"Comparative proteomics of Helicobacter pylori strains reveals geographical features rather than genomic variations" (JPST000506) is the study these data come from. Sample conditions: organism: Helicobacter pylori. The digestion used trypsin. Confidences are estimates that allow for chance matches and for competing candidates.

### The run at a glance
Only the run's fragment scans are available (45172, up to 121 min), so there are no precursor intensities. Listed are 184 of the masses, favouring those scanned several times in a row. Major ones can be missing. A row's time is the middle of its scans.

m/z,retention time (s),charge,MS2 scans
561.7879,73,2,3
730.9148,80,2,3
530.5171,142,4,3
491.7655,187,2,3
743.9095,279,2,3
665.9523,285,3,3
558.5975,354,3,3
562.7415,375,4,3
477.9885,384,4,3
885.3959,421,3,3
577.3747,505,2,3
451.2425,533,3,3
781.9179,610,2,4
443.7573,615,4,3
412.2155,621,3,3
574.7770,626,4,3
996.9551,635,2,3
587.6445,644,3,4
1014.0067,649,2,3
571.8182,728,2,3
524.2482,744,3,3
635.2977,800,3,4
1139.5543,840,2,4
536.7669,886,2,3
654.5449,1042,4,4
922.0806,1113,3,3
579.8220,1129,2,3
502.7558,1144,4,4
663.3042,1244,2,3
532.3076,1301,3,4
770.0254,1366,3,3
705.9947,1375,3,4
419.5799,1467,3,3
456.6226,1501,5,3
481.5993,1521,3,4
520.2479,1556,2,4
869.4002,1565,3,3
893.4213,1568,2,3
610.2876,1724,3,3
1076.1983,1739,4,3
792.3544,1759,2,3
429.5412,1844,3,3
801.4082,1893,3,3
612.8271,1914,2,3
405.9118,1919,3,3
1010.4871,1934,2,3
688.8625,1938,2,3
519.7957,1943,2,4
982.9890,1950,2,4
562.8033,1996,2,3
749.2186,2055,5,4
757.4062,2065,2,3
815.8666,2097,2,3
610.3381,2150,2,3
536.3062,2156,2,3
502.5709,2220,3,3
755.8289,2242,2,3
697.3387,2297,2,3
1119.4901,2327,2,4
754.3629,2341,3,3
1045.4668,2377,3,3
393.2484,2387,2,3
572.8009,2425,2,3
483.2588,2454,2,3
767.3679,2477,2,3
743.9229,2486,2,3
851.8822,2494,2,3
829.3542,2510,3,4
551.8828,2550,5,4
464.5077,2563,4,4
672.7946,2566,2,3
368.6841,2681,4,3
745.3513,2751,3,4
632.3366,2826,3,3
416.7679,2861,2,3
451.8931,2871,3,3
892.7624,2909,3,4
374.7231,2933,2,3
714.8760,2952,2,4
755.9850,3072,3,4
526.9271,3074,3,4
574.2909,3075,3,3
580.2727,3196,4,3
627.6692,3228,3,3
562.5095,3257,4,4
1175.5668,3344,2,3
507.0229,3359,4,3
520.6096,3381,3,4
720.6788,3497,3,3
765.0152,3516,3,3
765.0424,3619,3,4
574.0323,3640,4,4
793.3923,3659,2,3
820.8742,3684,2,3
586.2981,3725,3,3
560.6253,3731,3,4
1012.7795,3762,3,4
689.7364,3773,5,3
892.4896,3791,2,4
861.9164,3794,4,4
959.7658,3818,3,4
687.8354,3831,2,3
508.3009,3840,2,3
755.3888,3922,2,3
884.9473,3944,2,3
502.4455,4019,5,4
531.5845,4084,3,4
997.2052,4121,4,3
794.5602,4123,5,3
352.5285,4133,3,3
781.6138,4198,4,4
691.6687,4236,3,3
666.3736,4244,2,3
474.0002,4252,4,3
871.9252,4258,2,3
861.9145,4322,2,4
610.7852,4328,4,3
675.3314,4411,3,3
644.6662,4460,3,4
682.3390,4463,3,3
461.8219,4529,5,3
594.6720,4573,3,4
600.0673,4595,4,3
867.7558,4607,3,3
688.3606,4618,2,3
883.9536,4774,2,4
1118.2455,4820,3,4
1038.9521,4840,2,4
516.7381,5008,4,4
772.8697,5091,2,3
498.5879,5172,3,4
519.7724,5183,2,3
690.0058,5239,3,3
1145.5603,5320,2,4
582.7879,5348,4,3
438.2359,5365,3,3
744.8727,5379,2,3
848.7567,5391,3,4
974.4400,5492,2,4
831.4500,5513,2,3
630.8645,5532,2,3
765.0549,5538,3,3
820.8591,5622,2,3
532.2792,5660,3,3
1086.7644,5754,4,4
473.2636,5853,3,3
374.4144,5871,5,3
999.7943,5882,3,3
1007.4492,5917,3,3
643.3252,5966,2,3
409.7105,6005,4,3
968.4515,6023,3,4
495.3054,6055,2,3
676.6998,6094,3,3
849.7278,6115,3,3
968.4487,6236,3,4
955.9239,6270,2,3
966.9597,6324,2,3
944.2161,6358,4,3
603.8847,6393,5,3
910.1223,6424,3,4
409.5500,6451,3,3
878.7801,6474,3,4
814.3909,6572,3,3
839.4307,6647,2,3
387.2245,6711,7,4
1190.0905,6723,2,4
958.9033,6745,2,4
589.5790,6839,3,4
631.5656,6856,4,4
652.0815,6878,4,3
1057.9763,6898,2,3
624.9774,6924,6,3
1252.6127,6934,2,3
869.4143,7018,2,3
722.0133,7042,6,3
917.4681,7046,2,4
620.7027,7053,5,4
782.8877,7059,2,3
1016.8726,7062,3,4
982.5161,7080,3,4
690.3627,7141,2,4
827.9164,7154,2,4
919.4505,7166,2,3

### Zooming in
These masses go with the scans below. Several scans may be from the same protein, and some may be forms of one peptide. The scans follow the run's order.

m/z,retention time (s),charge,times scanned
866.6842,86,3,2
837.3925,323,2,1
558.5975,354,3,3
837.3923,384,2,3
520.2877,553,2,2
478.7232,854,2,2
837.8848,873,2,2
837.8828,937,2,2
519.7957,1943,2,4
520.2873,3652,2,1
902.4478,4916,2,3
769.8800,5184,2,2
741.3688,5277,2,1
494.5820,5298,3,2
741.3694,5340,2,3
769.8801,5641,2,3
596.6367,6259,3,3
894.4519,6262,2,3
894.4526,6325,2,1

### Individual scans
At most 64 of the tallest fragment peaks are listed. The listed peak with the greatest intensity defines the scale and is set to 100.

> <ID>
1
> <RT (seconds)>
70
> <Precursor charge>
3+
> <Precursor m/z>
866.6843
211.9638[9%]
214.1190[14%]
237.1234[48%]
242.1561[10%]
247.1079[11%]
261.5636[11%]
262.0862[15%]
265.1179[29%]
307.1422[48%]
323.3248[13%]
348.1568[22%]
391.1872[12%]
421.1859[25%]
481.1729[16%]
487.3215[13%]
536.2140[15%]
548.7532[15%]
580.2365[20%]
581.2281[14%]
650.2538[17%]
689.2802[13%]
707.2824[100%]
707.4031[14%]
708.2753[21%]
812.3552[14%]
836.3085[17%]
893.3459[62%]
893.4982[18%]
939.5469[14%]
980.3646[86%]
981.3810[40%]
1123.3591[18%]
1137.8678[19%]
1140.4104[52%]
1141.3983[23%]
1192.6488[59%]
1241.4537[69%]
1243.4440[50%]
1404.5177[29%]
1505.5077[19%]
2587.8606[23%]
Peak annotations:
237.1234 → int(TY-CO)
247.1079 → int(TY-H2O)
262.0862 → int(TC[Carbamidomethyl])
265.1179 → int(TY)
307.1422 → y2
421.1859 → y3
536.2140 → y4
650.2538 → y5
689.2802 → y6-H2O
707.2824 → y6
812.3552 → b8-NH3
836.3085 → y7
893.3459 → y8
980.3646 → y9
1123.3591 → y10-NH3
1140.4104 → y10
1241.4537 → y11
1404.5177 → y12
Interpretation: ENNGTVDVTYTYTC[Carbamidomethyl]SGEGNDNC[Carbamidomethyl]K (99%)
From: a variant or close relative of Adhesin-binding fucosylated histo-blood group antigen (babB, Q7WV74)

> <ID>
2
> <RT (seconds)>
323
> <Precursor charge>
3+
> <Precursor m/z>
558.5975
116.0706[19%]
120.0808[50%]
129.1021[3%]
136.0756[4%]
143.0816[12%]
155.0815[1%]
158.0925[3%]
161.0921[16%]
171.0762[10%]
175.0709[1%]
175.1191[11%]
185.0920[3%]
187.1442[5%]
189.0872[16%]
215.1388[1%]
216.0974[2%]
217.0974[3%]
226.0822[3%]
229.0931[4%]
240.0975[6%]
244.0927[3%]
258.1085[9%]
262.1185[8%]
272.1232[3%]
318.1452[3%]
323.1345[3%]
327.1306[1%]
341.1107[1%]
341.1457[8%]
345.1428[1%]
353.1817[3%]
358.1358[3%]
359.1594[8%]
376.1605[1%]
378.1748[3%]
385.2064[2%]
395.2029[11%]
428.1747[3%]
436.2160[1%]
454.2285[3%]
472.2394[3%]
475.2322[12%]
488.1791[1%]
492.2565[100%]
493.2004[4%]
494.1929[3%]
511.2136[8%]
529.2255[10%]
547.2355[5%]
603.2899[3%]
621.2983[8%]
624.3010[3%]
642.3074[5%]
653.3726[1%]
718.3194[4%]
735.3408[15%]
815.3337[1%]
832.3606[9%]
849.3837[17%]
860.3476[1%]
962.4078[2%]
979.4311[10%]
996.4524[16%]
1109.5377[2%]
Peak annotations:
120.0808 → imm. F
136.0756 → imm. Y
155.0815 → int(PG)
158.0925 → y1-NH3
161.0921 → a2
171.0762 → b2-H2O
175.0709 → int(SS)
175.1191 → y1
187.1442 → int(TI-CO)
189.0872 → b2
215.1388 → int(TI)
216.0974 → int(NE-CO)
226.0822 → int(NE-H2O)
229.0931 → int(NN)
244.0927 → int(NE)
258.1085 → b3-H2O
262.1185 → int(FN)
318.1452 → int(PGY)
323.1345 → int(NEP-H2O)
341.1457 → int(NEP)
345.1428 → b4-H2O
358.1358 → int(NNE)
376.1605 → int(FNN)
378.1748 → y3-NH3
395.2029 → y3
475.2322 → y4-NH3
492.2565 → y4
547.2355 → b6-H2O
603.2899 → y5-H2O
621.2983 → y5
718.3194 → y6-NH3
735.3408 → y6
832.3606 → y7-NH3
849.3837 → y7
979.4311 → y8-NH3
996.4524 → y8
1109.5377 → y9
Interpretation: STSSTTIFNNEPGYR (99%)
From: Adhesin-binding fucosylated histo-blood group antigen (babB, Q7WV74)

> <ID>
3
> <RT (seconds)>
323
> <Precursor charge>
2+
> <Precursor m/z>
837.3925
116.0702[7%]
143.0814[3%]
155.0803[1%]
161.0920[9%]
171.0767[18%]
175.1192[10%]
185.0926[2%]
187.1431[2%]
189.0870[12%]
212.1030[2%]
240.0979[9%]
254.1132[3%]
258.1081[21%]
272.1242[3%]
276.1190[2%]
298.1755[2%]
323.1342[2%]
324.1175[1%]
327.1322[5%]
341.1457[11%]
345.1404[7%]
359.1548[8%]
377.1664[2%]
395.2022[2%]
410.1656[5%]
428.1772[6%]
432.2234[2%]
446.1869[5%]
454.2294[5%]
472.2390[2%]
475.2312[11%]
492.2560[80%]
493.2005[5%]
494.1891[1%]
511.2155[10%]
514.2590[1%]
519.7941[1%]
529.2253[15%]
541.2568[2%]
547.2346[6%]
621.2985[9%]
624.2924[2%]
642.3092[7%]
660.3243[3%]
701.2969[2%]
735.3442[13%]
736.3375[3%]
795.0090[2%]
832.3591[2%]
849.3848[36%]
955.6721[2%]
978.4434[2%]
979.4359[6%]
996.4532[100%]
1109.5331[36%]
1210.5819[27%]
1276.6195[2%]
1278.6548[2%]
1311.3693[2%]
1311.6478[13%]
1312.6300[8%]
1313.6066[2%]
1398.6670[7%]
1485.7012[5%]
The same neutral mass as scan 2, in a different charge state and at about the same time. Shared peaks include scan 2's y1, y3, y4, y5, y6, y7, y8 and y9.
Peak annotations:
155.0803 → int(PG)
161.0920 → a2
171.0767 → b2-H2O
175.1192 → y1
189.0870 → b2
258.1081 → b3-H2O
276.1190 → b3
323.1342 → int(NEP-H2O)
341.1457 → int(NEP)
345.1404 → b4-H2O
377.1664 → int(TSST)
395.2022 → y3
446.1869 → b5-H2O
475.2312 → y4-NH3
492.2560 → y4
547.2346 → b6-H2O
621.2985 → y5
660.3243 → b7-H2O
735.3442 → y6
832.3591 → y7-NH3
849.3848 → y7
978.4434 → y8-H2O
979.4359 → y8-NH3
996.4532 → y8
1109.5331 → y9
1210.5819 → y10
1398.6670 → y12
1485.7012 → y13
Interpretation: STSSTTIFNNEPGYR (99%)
From: Adhesin-binding fucosylated histo-blood group antigen (babB, Q7WV74)

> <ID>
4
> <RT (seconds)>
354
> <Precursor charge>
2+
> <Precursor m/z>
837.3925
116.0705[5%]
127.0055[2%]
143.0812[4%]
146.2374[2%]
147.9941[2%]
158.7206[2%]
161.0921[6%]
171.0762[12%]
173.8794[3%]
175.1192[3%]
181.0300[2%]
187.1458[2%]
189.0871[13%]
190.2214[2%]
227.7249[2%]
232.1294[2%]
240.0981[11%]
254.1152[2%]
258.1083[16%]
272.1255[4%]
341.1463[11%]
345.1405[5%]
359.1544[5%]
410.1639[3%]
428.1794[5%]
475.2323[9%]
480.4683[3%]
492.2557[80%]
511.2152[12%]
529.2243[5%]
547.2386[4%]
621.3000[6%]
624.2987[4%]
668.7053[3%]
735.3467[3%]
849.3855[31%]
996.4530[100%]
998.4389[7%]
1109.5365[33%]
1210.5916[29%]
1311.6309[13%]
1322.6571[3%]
Same precursor as scan 3. The peaks in common include that scan's y1, y4, y5, y6, y7, y8, y9 and y10.
Peak annotations:
161.0921 → a2
171.0762 → b2-H2O
175.1192 → y1
189.0871 → b2
258.1083 → b3-H2O
341.1463 → int(NEP)
345.1405 → b4-H2O
475.2323 → y4-NH3
492.2557 → y4
547.2386 → b6-H2O
621.3000 → y5
735.3467 → y6
849.3855 → y7
996.4530 → y8
1109.5365 → y9
1210.5916 → y10
1311.6309 → y11
Interpretation: STSSTTIFNNEPGYR (99%)
From: Adhesin-binding fucosylated histo-blood group antigen (babB, Q7WV74)

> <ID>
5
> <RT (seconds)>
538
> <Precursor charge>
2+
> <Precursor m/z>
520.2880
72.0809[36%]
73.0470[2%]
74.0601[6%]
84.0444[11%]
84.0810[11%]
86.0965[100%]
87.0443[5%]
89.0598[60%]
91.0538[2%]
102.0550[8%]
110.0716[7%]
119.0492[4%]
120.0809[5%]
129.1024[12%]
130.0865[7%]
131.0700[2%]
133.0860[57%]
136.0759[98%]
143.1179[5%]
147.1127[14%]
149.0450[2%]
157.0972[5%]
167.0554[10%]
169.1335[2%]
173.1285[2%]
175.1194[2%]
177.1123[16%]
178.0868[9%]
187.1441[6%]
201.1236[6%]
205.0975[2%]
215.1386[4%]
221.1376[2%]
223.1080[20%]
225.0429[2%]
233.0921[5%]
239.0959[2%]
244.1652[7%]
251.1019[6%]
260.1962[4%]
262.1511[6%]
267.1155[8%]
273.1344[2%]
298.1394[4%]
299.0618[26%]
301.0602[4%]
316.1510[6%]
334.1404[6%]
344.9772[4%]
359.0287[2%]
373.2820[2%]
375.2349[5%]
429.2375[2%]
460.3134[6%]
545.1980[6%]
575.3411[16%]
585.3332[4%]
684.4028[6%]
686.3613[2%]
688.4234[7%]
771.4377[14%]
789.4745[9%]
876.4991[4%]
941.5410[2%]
Peak annotations:
74.0601 → imm. T
84.0810 → imm. K-NH3
86.0965 → imm. L/I
129.1024 → y1-H2O
130.0865 → y1-NH3
136.0759 → imm. Y
147.1127 → y1
173.1285 → int(SL-CO)
187.1441 → int(TL-CO)
201.1236 → int(SL)
215.1386 → int(TL)
223.1080 → a2
233.0921 → b2-H2O
251.1019 → b2
260.1962 → y2
298.1394 → int(LN[Deamidated]S-H2O)
316.1510 → int(LN[Deamidated]S)
334.1404 → b3-H2O
373.2820 → y3
429.2375 → int(LN[Deamidated]SL)
460.3134 → y4
575.3411 → y5
688.4234 → y6
789.4745 → y7
876.4991 → y8
Interpretation: YSTLN[Deamidated]SLIK (99%)
From: a variant or close relative of Adhesin-binding fucosylated histo-blood group antigen (babB, Q7WV74)

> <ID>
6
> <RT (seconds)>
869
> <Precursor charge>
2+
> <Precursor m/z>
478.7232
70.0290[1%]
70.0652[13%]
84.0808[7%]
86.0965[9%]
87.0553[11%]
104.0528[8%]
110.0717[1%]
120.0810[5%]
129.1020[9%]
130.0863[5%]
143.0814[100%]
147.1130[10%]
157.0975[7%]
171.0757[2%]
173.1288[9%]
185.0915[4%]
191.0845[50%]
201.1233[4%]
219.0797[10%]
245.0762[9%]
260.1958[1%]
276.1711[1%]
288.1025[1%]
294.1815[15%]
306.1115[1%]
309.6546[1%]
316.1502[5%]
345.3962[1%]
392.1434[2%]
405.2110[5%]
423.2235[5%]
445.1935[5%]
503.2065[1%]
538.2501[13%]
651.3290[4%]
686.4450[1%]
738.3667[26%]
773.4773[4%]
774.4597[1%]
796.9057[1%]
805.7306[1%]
Peak annotations:
84.0808 → imm. K-NH3
86.0965 → imm. L/I
104.0528 → imm. M
120.0810 → imm. F
129.1020 → y1-H2O
130.0863 → y1-NH3
147.1130 → y1
173.1288 → int(SI-CO)
191.0845 → a2
201.1233 → int(SI)
219.0797 → b2
245.0762 → int(DE)
276.1711 → y2-H2O
288.1025 → b3-H2O
294.1815 → y2
306.1115 → b3
316.1502 → int(SID)
392.1434 → int(DEF)
405.2110 → y3-H2O
423.2235 → y3
445.1935 → int(SIDE)
538.2501 → y4
651.3290 → y5
738.3667 → y6
Interpretation: SMSIDEFK (99%)
From: a variant or close relative of Adhesin-binding fucosylated histo-blood group antigen (babB, Q7WV74)

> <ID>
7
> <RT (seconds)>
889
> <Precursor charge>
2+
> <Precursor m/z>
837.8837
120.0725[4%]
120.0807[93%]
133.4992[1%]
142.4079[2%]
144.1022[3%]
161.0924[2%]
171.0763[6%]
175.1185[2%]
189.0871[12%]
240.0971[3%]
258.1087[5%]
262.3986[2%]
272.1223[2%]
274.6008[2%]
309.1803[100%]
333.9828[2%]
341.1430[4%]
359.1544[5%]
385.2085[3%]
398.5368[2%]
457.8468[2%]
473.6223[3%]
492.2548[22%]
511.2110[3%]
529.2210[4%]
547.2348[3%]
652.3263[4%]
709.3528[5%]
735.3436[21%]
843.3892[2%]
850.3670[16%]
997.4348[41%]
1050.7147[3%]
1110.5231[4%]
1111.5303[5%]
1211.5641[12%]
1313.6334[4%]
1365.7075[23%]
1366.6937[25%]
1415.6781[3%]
Relative to scan 2, this peptide measures about 0.98 Da heavier. The peaks in common include scan 2's b2, y1, y4 and y6. Shifted by that mass: that scan's y7 to 850.3670, y8 to 997.4348, y9 to 1110.5231.
Peak annotations:
120.0807 → imm. F
161.0924 → a2
171.0763 → b2-H2O
175.1185 → y1
189.0871 → b2
258.1087 → b3-H2O
341.1430 → int(NEP)
492.2548 → y4
547.2348 → b6-H2O
735.3436 → y6
850.3670 → y7
997.4348 → y8
1110.5231 → y9
1211.5641 → y10
Interpretation: STSSTTIFN[Deamidated]NEPGYR (98%)
From: Adhesin-binding fucosylated histo-blood group antigen (babB, Q7WV74)

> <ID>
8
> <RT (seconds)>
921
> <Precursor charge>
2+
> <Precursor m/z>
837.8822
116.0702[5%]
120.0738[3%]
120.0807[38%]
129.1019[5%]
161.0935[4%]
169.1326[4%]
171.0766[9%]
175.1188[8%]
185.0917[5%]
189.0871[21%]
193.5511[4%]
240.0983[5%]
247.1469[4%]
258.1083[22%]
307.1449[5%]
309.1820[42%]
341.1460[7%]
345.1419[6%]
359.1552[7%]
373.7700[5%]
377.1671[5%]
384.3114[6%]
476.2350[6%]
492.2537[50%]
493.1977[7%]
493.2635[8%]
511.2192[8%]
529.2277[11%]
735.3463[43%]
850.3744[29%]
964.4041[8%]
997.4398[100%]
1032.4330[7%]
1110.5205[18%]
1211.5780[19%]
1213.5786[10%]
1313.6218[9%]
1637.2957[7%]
Same precursor as scan 7. Shared peaks include scan 7's b2, y1, y4, y6, y7, y8, y9 and y10.
Peak annotations:
120.0807 → imm. F
161.0935 → a2
171.0766 → b2-H2O
175.1188 → y1
189.0871 → b2
258.1083 → b3-H2O
341.1460 → int(NEP)
345.1419 → b4-H2O
377.1671 → int(TSST)
492.2537 → y4
735.3463 → y6
850.3744 → y7
997.4398 → y8
1110.5205 → y9
1211.5780 → y10
Interpretation: STSSTTIFN[Deamidated]NEPGYR (98%)
From: Adhesin-binding fucosylated histo-blood group antigen (babB, Q7WV74)

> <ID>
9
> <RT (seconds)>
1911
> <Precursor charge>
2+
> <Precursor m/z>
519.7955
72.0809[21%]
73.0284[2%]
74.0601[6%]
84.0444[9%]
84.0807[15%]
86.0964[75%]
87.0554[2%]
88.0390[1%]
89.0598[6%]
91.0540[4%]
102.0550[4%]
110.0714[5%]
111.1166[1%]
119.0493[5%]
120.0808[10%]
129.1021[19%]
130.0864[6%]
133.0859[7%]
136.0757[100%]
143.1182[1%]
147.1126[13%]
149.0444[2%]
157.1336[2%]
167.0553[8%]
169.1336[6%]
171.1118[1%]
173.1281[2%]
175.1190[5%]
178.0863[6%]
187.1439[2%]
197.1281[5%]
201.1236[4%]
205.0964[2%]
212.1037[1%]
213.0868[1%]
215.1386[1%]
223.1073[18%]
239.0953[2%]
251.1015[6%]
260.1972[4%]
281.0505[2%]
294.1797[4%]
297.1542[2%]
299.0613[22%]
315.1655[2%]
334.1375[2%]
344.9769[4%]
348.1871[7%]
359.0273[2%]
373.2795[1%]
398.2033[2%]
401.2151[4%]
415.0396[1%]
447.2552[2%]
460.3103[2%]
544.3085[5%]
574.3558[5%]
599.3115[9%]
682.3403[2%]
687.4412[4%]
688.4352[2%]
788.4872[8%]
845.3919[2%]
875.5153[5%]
Relative to scan 5, this peptide measures about 0.99 Da lighter. The peaks in common include scan 5's b2, y1, y2, y3 and y4. Shifted by that mass: that scan's y5 to 574.3558, y6 to 687.4412, y7 to 788.4872, y8 to 875.5153.
Peak annotations:
74.0601 → imm. T
84.0807 → imm. K-NH3
86.0964 → imm. L/I
87.0554 → imm. N
129.1021 → y1-H2O
130.0864 → y1-NH3
136.0757 → imm. Y
147.1126 → y1
173.1281 → int(SL-CO)
187.1439 → int(TL-CO)
197.1281 → int(TL-H2O)
201.1236 → int(SL)
215.1386 → int(TL)
223.1073 → a2
251.1015 → b2
260.1972 → y2
297.1542 → int(LNS-H2O)
315.1655 → int(LNS)
334.1375 → b3-H2O
373.2795 → y3
460.3103 → y4
574.3558 → y5
687.4412 → y6
788.4872 → y7
875.5153 → y8
Interpretation: YSTLNSLIK (99%)
From: a variant or close relative of Adhesin-binding fucosylated histo-blood group antigen (babB, Q7WV74)

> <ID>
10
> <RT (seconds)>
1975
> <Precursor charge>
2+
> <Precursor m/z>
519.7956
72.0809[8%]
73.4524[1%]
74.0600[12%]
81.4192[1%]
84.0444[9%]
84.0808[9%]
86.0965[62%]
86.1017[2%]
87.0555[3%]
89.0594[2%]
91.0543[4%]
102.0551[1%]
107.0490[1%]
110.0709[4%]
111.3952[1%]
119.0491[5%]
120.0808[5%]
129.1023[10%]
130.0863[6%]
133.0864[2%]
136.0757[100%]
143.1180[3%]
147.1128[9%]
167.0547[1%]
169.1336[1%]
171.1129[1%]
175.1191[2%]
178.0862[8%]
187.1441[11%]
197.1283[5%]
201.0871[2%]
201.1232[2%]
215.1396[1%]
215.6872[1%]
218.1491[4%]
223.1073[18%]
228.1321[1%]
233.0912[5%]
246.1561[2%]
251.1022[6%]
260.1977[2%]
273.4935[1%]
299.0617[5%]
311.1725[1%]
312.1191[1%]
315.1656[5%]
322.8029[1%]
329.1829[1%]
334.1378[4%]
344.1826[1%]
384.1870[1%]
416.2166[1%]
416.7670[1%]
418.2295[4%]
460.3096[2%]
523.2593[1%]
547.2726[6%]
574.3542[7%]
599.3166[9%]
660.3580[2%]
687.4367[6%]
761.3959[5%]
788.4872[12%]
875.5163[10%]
Same precursor as scan 9. Shared peaks include scan 9's b2, y1, y2, y4, y5, y6, y7 and y8.
Peak annotations:
74.0600 → imm. T
84.0808 → imm. K-NH3
86.0965 → imm. L/I
87.0555 → imm. N
129.1023 → y1-H2O
130.0863 → y1-NH3
136.0757 → imm. Y
147.1128 → y1
187.1441 → int(TL-CO)
197.1283 → int(TL-H2O)
201.1232 → int(SL)
215.1396 → int(TL)
223.1073 → a2
228.1321 → int(LN)
233.0912 → b2-H2O
251.1022 → b2
260.1977 → y2
311.1725 → int(TLN-H2O)
315.1656 → int(LNS)
329.1829 → int(TLN)
334.1378 → b3-H2O
460.3096 → y4
574.3542 → y5
687.4367 → y6
788.4872 → y7
875.5163 → y8
Interpretation: YSTLNSLIK (99%)
From: a variant or close relative of Adhesin-binding fucosylated histo-blood group antigen (babB, Q7WV74)

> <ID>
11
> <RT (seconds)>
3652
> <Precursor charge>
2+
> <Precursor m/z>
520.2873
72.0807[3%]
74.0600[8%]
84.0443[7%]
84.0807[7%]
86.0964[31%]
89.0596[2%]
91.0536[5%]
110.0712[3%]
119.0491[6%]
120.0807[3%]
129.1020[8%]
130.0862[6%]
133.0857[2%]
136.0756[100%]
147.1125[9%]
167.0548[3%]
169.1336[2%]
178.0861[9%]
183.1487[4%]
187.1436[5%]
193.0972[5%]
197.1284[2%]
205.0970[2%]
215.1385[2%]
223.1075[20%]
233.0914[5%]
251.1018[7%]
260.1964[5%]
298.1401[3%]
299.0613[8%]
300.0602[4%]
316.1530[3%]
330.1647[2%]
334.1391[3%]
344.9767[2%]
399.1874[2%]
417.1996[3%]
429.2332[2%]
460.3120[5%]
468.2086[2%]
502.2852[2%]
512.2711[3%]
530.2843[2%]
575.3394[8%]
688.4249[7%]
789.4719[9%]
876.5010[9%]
The same precursor as scan 5, but 52 min later. The peaks in common include that scan's b2, y1, y2, y4, y5, y6, y7 and y8.
Peak annotations:
74.0600 → imm. T
84.0807 → imm. K-NH3
86.0964 → imm. L/I
129.1020 → y1-H2O
130.0862 → y1-NH3
136.0756 → imm. Y
147.1125 → y1
187.1436 → int(TL-CO)
197.1284 → int(TL-H2O)
215.1385 → int(TL)
223.1075 → a2
233.0914 → b2-H2O
251.1018 → b2
260.1964 → y2
330.1647 → int(TLN[Deamidated])
334.1391 → b3-H2O
417.1996 → int(STLN[Deamidated])
429.2332 → int(LN[Deamidated]SL)
460.3120 → y4
575.3394 → y5
688.4249 → y6
789.4719 → y7
876.5010 → y8
Interpretation: YSTLN[Deamidated]SLIK (99%)
From: a variant or close relative of Adhesin-binding fucosylated histo-blood group antigen (babB, Q7WV74)

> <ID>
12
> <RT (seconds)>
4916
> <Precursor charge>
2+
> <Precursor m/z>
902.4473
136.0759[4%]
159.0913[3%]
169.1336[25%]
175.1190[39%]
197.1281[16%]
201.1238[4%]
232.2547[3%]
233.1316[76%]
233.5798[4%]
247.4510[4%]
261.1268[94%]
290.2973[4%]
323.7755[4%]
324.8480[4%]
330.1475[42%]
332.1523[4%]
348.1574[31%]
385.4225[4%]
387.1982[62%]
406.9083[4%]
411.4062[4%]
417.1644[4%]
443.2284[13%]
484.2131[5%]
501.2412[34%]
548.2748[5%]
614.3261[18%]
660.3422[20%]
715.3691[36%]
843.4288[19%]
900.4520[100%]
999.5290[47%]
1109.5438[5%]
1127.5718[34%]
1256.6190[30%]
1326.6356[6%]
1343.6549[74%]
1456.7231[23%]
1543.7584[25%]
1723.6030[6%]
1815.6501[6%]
Peak annotations:
175.1190 → y1
197.1281 → b2-CH4SO
201.1238 → int(LS)
233.1316 → a2
261.1268 → b2
330.1475 → b3-H2O
348.1574 → b3
387.1982 → y3
443.2284 → b4-H2O
484.2131 → y4-NH3
501.2412 → y4
548.2748 → b5
614.3261 → y5
715.3691 → y6
843.4288 → y7
900.4520 → y8
999.5290 → y9
1127.5718 → y10
1256.6190 → y11
1326.6356 → y12-NH3
1343.6549 → y12
1456.7231 → y13
1543.7584 → y14
Interpretation: M[Oxidation]LSLSEQVGQTLNPDR (99%)
From: a variant or close relative of Adhesin-binding fucosylated histo-blood group antigen (babB, Q7WV74)

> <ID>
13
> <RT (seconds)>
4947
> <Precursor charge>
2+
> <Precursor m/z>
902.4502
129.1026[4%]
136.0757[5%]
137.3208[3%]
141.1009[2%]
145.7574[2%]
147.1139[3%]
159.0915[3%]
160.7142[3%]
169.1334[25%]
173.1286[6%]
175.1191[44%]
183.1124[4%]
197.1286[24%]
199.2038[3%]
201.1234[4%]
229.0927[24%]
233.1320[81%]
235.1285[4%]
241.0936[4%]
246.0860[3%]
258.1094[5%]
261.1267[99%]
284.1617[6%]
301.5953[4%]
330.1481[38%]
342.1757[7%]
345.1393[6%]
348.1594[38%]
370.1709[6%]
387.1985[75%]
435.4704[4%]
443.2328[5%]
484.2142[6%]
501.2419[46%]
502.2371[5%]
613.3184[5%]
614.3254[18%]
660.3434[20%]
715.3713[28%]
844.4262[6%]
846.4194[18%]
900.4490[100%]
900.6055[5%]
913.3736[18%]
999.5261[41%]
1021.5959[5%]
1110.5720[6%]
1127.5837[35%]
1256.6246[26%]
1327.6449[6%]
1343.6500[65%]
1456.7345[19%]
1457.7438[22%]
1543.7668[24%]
The same precursor as scan 12. Recurring here: that scan's y6, y8, y9, y10, y11, y12, y13 and y14.
Peak annotations:
173.1286 → int(LS-CO)
175.1191 → y1
183.1124 → int(LS-H2O)
197.1286 → b2-CH4SO
201.1234 → int(LS)
233.1320 → a2
258.1094 → int(EQ)
261.1267 → b2
284.1617 → b3-CH4SO
330.1481 → b3-H2O
345.1393 → int(SEQ)
348.1594 → b3
370.1709 → y3-NH3
387.1985 → y3
443.2328 → b4-H2O
484.2142 → y4-NH3
501.2419 → y4
613.3184 → b6-CH4SO
614.3254 → y5
715.3713 → y6
900.4490 → y8
999.5261 → y9
1127.5837 → y10
1256.6246 → y11
1343.6500 → y12
1456.7345 → y13
1457.7438 → y13+i
1543.7668 → y14
Interpretation: M[Oxidation]LSLSEQVGQTLNPDR (99%)
From: a variant or close relative of Adhesin-binding fucosylated histo-blood group antigen (babB, Q7WV74)

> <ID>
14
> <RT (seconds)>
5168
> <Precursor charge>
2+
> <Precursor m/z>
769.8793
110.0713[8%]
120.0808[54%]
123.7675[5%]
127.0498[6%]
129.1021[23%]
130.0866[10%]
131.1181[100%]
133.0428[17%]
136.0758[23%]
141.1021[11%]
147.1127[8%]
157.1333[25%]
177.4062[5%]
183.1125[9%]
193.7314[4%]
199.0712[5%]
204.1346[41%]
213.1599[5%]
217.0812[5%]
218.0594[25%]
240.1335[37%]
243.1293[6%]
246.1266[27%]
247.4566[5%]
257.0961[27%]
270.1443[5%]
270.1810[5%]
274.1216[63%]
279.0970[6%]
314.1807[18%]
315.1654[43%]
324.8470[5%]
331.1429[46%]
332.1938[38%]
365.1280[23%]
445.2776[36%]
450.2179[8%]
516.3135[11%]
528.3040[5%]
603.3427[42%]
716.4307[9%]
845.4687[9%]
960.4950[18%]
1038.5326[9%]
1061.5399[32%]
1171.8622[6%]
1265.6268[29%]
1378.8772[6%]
Peak annotations: nothing assigned
Interpretation: none found

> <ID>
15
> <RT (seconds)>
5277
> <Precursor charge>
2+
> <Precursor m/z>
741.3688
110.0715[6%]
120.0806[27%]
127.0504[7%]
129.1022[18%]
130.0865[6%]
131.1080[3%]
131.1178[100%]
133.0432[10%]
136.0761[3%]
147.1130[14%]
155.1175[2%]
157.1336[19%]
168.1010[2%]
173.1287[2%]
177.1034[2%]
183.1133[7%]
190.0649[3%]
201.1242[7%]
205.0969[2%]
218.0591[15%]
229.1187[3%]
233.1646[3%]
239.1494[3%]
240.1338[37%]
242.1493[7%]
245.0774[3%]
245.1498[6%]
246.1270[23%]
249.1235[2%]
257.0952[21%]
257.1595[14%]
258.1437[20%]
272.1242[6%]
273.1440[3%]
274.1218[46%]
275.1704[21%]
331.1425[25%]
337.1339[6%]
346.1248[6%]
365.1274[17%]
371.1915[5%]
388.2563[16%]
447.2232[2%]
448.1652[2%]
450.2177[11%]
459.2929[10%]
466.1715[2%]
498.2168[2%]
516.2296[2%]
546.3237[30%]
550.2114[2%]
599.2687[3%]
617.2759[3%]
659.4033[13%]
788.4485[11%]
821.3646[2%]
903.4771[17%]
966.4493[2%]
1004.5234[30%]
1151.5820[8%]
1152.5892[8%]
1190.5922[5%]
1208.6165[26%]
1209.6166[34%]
Peak annotations:
120.0806 → imm. F
129.1022 → y1-H2O
130.0865 → y1-NH3
133.0432 → imm. C(cam)
147.1130 → y1
173.1287 → int(IS-CO)
177.1034 → int(GF-CO)
183.1133 → int(IS-H2O)
190.0649 → int(C[Carbamidomethyl]G-CO)
201.1242 → int(IS)
205.0969 → int(GF)
218.0591 → int(C[Carbamidomethyl]G)
242.1493 → int(IQ)
245.0774 → int(DE)
246.1270 → a2
249.1235 → int(FT)
257.1595 → y2-H2O
258.1437 → y2-NH3
274.1218 → b2
275.1704 → y2
331.1425 → b3
346.1248 → int(TDE)
365.1274 → int(C[Carbamidomethyl]GF)
388.2563 → y3
459.2929 → y4
466.1715 → int(C[Carbamidomethyl]GFT)
546.3237 → y5
659.4033 → y6
788.4485 → y7
903.4771 → y8
1004.5234 → y9
1151.5820 → y10
1152.5892 → y10+i
1190.5922 → y11-H2O
1208.6165 → y11
1209.6166 → y11+i
Interpretation: LC[Carbamidomethyl]GFTDEISAIQK (99%)
From: a variant or close relative of Adhesin-binding fucosylated histo-blood group antigen (babB, Q7WV74)

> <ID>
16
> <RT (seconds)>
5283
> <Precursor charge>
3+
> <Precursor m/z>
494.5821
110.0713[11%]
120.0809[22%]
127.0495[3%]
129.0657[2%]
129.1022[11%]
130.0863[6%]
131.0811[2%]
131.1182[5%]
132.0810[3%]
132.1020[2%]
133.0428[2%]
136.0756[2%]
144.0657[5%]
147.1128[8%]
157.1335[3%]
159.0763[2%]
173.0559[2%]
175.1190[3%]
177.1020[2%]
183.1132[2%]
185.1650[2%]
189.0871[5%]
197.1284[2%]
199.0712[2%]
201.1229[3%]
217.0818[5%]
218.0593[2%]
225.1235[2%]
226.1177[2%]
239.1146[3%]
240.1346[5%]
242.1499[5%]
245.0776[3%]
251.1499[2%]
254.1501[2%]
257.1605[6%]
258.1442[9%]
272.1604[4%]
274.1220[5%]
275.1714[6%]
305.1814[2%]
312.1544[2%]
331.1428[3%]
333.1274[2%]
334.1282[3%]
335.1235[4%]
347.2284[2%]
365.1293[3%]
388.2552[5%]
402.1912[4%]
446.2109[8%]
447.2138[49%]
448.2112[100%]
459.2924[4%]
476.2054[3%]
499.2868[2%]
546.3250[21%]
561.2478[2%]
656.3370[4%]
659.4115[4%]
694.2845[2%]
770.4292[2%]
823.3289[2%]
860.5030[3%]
The same neutral mass as scan 15, at another charge and at about the same time. Recurring here: that scan's b2, b3, y1, y2, y3, y4, y5 and y6.
Peak annotations:
120.0809 → imm. F
129.1022 → y1-H2O
130.0863 → y1-NH3
133.0428 → imm. C(cam)
147.1128 → y1
254.1501 → int(ISA-H2O)
257.1605 → y2-H2O
258.1442 → y2-NH3
272.1604 → int(ISA)
274.1220 → b2
275.1714 → y2
331.1428 → b3
365.1293 → int(C[Carbamidomethyl]GF)
388.2552 → y3
459.2924 → y4
546.3250 → y5
561.2478 → b5-H2O
659.4115 → y6
694.2845 → b6
823.3289 → b7
Interpretation: LC[Carbamidomethyl]GFTDEISAIQK (99%)
From: a variant or close relative of Adhesin-binding fucosylated histo-blood group antigen (babB, Q7WV74)

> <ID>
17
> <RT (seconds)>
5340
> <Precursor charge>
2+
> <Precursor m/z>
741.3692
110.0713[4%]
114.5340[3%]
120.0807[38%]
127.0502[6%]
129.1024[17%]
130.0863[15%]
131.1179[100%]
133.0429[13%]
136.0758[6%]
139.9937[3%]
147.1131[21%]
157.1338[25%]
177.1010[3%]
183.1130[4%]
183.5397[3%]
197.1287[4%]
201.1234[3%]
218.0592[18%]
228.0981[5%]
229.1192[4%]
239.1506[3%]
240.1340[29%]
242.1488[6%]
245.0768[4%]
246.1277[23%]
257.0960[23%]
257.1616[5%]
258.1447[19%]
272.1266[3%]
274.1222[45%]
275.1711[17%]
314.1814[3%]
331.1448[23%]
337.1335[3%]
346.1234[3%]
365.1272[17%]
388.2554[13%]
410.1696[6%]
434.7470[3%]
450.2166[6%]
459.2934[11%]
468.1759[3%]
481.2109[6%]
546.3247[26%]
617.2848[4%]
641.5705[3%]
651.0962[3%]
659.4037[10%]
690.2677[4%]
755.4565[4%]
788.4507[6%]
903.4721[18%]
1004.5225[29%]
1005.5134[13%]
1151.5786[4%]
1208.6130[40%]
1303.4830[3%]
Same neutral mass as scan 16, in a different charge state. Shared peaks include that scan's b2, b3, y1, y2, y3, y4, y5 and y6.
Peak annotations:
120.0807 → imm. F
129.1024 → y1-H2O
130.0863 → y1-NH3
133.0429 → imm. C(cam)
147.1131 → y1
183.1130 → int(IS-H2O)
201.1234 → int(IS)
218.0592 → int(C[Carbamidomethyl]G)
242.1488 → int(IQ)
245.0768 → int(DE)
246.1277 → a2
257.1616 → y2-H2O
258.1447 → y2-NH3
274.1222 → b2
275.1711 → y2
331.1448 → b3
346.1234 → int(TDE)
365.1272 → int(C[Carbamidomethyl]GF)
388.2554 → y3
459.2934 → y4
546.3247 → y5
659.4037 → y6
788.4507 → y7
903.4721 → y8
1004.5225 → y9
1151.5786 → y10
1208.6130 → y11
Interpretation: LC[Carbamidomethyl]GFTDEISAIQK (99%)
From: a variant or close relative of Adhesin-binding fucosylated histo-blood group antigen (babB, Q7WV74)

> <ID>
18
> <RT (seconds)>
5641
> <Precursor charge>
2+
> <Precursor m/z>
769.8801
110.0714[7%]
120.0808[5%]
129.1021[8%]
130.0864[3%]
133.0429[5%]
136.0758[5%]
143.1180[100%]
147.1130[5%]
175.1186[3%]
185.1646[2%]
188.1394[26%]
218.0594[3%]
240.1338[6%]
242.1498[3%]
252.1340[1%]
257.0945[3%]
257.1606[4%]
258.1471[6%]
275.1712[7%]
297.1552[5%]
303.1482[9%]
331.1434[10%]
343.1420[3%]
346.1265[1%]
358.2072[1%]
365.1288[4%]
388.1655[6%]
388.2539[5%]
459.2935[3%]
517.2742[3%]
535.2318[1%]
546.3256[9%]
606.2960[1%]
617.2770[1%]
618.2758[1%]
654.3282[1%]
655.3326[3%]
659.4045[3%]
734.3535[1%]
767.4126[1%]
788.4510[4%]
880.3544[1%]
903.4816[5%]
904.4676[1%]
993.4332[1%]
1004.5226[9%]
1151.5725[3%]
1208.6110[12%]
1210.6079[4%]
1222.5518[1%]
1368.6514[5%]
Peak annotations:
120.0808 → imm. F
129.1021 → y1-H2O
130.0864 → y1-NH3
133.0429 → imm. C(cam)
147.1130 → y1
257.1606 → y2-H2O
258.1471 → y2-NH3
275.1712 → y2
303.1482 → a3
331.1434 → b3
388.2539 → y3
459.2935 → y4
546.3256 → y5
618.2758 → b6-H2O
659.4045 → y6
788.4510 → y7
880.3544 → b8
903.4816 → y8
993.4332 → b9
1208.6110 → y11
Interpretation: IC[Carbamidomethyl]GAFSDEISAIQK (65%) or LC[Carbamidomethyl]GAFSDEISAIQK (35%)
From: a variant or close relative of Adhesin-binding fucosylated histo-blood group antigen (babB, Q7WV74)
Another precursor seems to contribute: TRNYAQEELDNNKVEGVTEILHVNER [z=4] - y1 175.1186, y4 517.2742, b5 606.2960, y5 654.3282, b6 734.3535, y6 767.4126

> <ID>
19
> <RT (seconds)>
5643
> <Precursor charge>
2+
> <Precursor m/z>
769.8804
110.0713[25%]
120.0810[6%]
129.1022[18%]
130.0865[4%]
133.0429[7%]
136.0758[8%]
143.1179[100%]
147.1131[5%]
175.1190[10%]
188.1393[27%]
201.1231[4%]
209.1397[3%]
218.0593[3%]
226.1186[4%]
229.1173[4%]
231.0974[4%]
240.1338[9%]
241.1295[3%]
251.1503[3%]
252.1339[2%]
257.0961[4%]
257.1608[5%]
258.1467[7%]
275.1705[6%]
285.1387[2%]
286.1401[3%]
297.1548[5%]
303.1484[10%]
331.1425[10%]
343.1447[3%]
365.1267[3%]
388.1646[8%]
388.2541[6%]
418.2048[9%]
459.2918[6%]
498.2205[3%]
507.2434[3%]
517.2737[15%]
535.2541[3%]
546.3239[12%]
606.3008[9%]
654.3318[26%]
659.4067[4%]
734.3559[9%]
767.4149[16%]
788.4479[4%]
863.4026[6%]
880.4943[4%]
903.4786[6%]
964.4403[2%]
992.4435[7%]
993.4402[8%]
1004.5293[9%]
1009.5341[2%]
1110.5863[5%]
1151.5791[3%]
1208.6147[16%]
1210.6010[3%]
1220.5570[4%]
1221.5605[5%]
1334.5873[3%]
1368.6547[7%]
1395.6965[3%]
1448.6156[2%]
Peak annotations:
120.0810 → imm. F
129.1022 → y1-H2O
130.0865 → y1-NH3
133.0429 → imm. C(cam)
147.1131 → y1
257.1608 → y2-H2O
258.1467 → y2-NH3
275.1705 → y2
303.1484 → a3
331.1425 → b3
388.2541 → y3
459.2918 → y4
546.3239 → y5
659.4067 → y6
788.4479 → y7
903.4786 → y8
993.4402 → b9
1208.6147 → y11
Interpretation: IC[Carbamidomethyl]GAFSDEISAIQK (65%) or LC[Carbamidomethyl]GAFSDEISAIQK (35%)
From: a variant or close relative of Adhesin-binding fucosylated histo-blood group antigen (babB, Q7WV74)
Another precursor seems to contribute: TRNYAQEELDNNKVEGVTEILHVNER [z=4] - y1 175.1190, y3 418.2048, y4 517.2737, b5 606.3008, y5 654.3318, b6 734.3559, y6 767.4149, b7 863.4026, y7 880.4943, b8 992.4435, y8 1009.5341, y9 1110.5863, b10 1220.5570, b11 1334.5873

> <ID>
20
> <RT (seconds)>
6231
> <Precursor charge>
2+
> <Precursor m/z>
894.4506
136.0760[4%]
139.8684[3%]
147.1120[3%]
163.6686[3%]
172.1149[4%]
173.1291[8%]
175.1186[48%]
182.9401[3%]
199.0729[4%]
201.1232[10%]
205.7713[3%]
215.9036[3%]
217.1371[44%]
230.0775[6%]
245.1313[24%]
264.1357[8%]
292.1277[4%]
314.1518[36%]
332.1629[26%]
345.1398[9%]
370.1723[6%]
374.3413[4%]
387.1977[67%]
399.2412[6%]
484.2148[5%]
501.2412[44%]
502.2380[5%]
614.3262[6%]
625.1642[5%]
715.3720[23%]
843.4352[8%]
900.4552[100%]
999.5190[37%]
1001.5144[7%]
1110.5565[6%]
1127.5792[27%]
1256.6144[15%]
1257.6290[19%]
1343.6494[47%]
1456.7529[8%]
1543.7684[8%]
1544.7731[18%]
Relative to scan 12, the neutral mass is about 15.99 Da lighter. Recurring here: scan 12's y6, y7, y8, y9, y10, y11, y12 and y14. Moved by the same mass: that scan's b2 to 245.1313, b3 to 332.1629.
Peak annotations:
173.1291 → int(LS-CO)
175.1186 → y1
201.1232 → int(LS)
217.1371 → a2
245.1313 → b2
314.1518 → b3-H2O
332.1629 → b3
345.1398 → int(SEQ)
370.1723 → y3-NH3
387.1977 → y3
484.2148 → y4-NH3
501.2412 → y4
614.3262 → y5
715.3720 → y6
843.4352 → y7
900.4552 → y8
999.5190 → y9
1110.5565 → y10-NH3
1127.5792 → y10
1256.6144 → y11
1343.6494 → y12
1543.7684 → y14
Interpretation: MLSLSEQVGQTLNPDR (99%)
From: a variant or close relative of Adhesin-binding fucosylated histo-blood group antigen (babB, Q7WV74)

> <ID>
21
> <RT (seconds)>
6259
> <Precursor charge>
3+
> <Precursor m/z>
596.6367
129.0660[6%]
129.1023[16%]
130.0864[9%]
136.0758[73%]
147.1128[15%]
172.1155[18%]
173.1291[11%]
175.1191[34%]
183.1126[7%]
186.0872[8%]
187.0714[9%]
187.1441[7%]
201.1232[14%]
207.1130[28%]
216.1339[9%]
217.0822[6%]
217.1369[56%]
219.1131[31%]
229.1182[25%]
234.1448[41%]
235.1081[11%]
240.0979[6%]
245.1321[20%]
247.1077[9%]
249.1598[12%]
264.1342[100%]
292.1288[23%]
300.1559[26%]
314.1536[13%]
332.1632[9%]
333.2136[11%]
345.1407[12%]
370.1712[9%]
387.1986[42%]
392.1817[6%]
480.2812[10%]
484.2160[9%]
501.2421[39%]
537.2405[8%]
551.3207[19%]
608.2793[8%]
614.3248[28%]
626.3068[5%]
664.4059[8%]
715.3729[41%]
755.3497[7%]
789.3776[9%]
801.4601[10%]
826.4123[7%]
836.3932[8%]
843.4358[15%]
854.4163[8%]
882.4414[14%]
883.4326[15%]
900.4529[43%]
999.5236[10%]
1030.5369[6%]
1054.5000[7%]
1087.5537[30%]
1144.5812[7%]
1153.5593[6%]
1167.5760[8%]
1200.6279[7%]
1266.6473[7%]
Same neutral mass as scan 20, at another charge and at about the same time. The peaks in common include scan 20's y1, y3, y4, y5, y6, y7, y8 and y9.
Peak annotations:
175.1191 → y1
217.1369 → a2
245.1321 → b2
314.1536 → b3-H2O
332.1632 → b3
345.1407 → int(SEQ)
370.1712 → y3-NH3
387.1986 → y3
484.2160 → y4-NH3
501.2421 → y4
614.3248 → y5
715.3729 → y6
789.3776 → b7
826.4123 → y7-NH3
843.4358 → y7
882.4414 → y8-H2O
883.4326 → y8-NH3
900.4529 → y8
999.5236 → y9
Interpretation: MLSLSEQVGQTLNPDR (99%)
From: a variant or close relative of Adhesin-binding fucosylated histo-blood group antigen (babB, Q7WV74)

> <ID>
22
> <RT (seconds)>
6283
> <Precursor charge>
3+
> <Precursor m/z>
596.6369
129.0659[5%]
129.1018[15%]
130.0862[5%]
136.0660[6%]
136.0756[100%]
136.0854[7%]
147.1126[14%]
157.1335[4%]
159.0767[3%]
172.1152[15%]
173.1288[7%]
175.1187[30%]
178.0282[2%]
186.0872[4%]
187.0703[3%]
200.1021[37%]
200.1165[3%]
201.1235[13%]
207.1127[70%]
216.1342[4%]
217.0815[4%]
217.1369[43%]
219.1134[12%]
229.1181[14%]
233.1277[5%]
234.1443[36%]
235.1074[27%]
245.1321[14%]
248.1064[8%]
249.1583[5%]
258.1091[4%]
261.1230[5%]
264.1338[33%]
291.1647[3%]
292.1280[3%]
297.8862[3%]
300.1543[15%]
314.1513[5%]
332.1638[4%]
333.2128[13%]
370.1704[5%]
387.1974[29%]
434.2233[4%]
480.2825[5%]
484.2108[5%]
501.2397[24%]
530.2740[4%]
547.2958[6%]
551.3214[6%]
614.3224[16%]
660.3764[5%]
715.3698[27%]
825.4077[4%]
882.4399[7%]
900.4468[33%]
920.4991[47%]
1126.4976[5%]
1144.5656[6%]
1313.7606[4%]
The same precursor as scan 21 and at about the same time. Shared peaks include scan 21's b2, b3, y1, y3, y4, y5, y6 and y8.
Peak annotations:
175.1187 → y1
217.1369 → a2
245.1321 → b2
314.1513 → b3-H2O
332.1638 → b3
370.1704 → y3-NH3
387.1974 → y3
484.2108 → y4-NH3
501.2397 → y4
614.3224 → y5
715.3698 → y6
825.4077 → y7-H2O
882.4399 → y8-H2O
900.4468 → y8
Interpretation: MLSLSEQVGQTLNPDR (99%)
From: a variant or close relative of Adhesin-binding fucosylated histo-blood group antigen (babB, Q7WV74)

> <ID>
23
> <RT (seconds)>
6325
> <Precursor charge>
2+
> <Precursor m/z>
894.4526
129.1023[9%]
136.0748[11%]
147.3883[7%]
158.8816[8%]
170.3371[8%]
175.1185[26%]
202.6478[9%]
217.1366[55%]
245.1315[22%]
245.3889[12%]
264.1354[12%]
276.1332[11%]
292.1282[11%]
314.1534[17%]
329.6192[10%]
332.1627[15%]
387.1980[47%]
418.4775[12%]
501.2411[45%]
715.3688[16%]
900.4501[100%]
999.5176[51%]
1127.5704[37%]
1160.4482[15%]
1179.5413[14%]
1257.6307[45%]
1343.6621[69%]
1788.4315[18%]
Same neutral mass as scan 22, at another charge. The peaks in common include that scan's b2, b3, y1, y3, y4, y6 and y8.
Peak annotations:
175.1185 → y1
217.1366 → a2
245.1315 → b2
314.1534 → b3-H2O
332.1627 → b3
387.1980 → y3
501.2411 → y4
715.3688 → y6
900.4501 → y8
999.5176 → y9
1127.5704 → y10
1343.6621 → y12
Interpretation: MLSLSEQVGQTLNPDR (99%)
From: a variant or close relative of Adhesin-binding fucosylated histo-blood group antigen (babB, Q7WV74)

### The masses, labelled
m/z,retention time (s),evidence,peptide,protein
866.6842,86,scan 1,ENNGTVDVTYTYTC[Carbamidomethyl]SGEGNDNC[Carbamidomethyl]K,a variant or close relative of babB
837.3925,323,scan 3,STSSTTIFNNEPGYR,babB
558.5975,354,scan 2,STSSTTIFNNEPGYR,babB
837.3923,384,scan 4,STSSTTIFNNEPGYR,babB
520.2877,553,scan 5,YSTLN[Deamidated]SLIK,a variant or close relative of babB
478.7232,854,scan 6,SMSIDEFK,a variant or close relative of babB
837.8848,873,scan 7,STSSTTIFN[Deamidated]NEPGYR,babB
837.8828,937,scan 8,STSSTTIFN[Deamidated]NEPGYR,babB
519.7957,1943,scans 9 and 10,YSTLNSLIK,a variant or close relative of babB
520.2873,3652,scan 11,YSTLN[Deamidated]SLIK,a variant or close relative of babB
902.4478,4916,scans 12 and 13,M[Oxidation]LSLSEQVGQTLNPDR,a variant or close relative of babB
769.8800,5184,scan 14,not assigned,-
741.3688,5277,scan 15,LC[Carbamidomethyl]GFTDEISAIQK,a variant or close relative of babB
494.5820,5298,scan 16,LC[Carbamidomethyl]GFTDEISAIQK,a variant or close relative of babB
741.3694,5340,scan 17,LC[Carbamidomethyl]GFTDEISAIQK,a variant or close relative of babB
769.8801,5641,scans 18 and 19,IC[Carbamidomethyl]GAFSDEISAIQK (I or L uncertain),a variant or close relative of babB
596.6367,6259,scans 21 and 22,MLSLSEQVGQTLNPDR,a variant or close relative of babB
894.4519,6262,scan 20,MLSLSEQVGQTLNPDR,a variant or close relative of babB
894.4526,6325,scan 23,MLSLSEQVGQTLNPDR,a variant or close relative of babB

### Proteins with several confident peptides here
- Scans 1, 2, 3, 4, 5, 6, 7, 8, 9, 10, 11, 12, 13, 15, 16, 17, 18, 19, 20, 21, 22 and 23: 7 peptides of Adhesin-binding fucosylated histo-blood group antigen (babB, Q7WV74) or of its close relatives.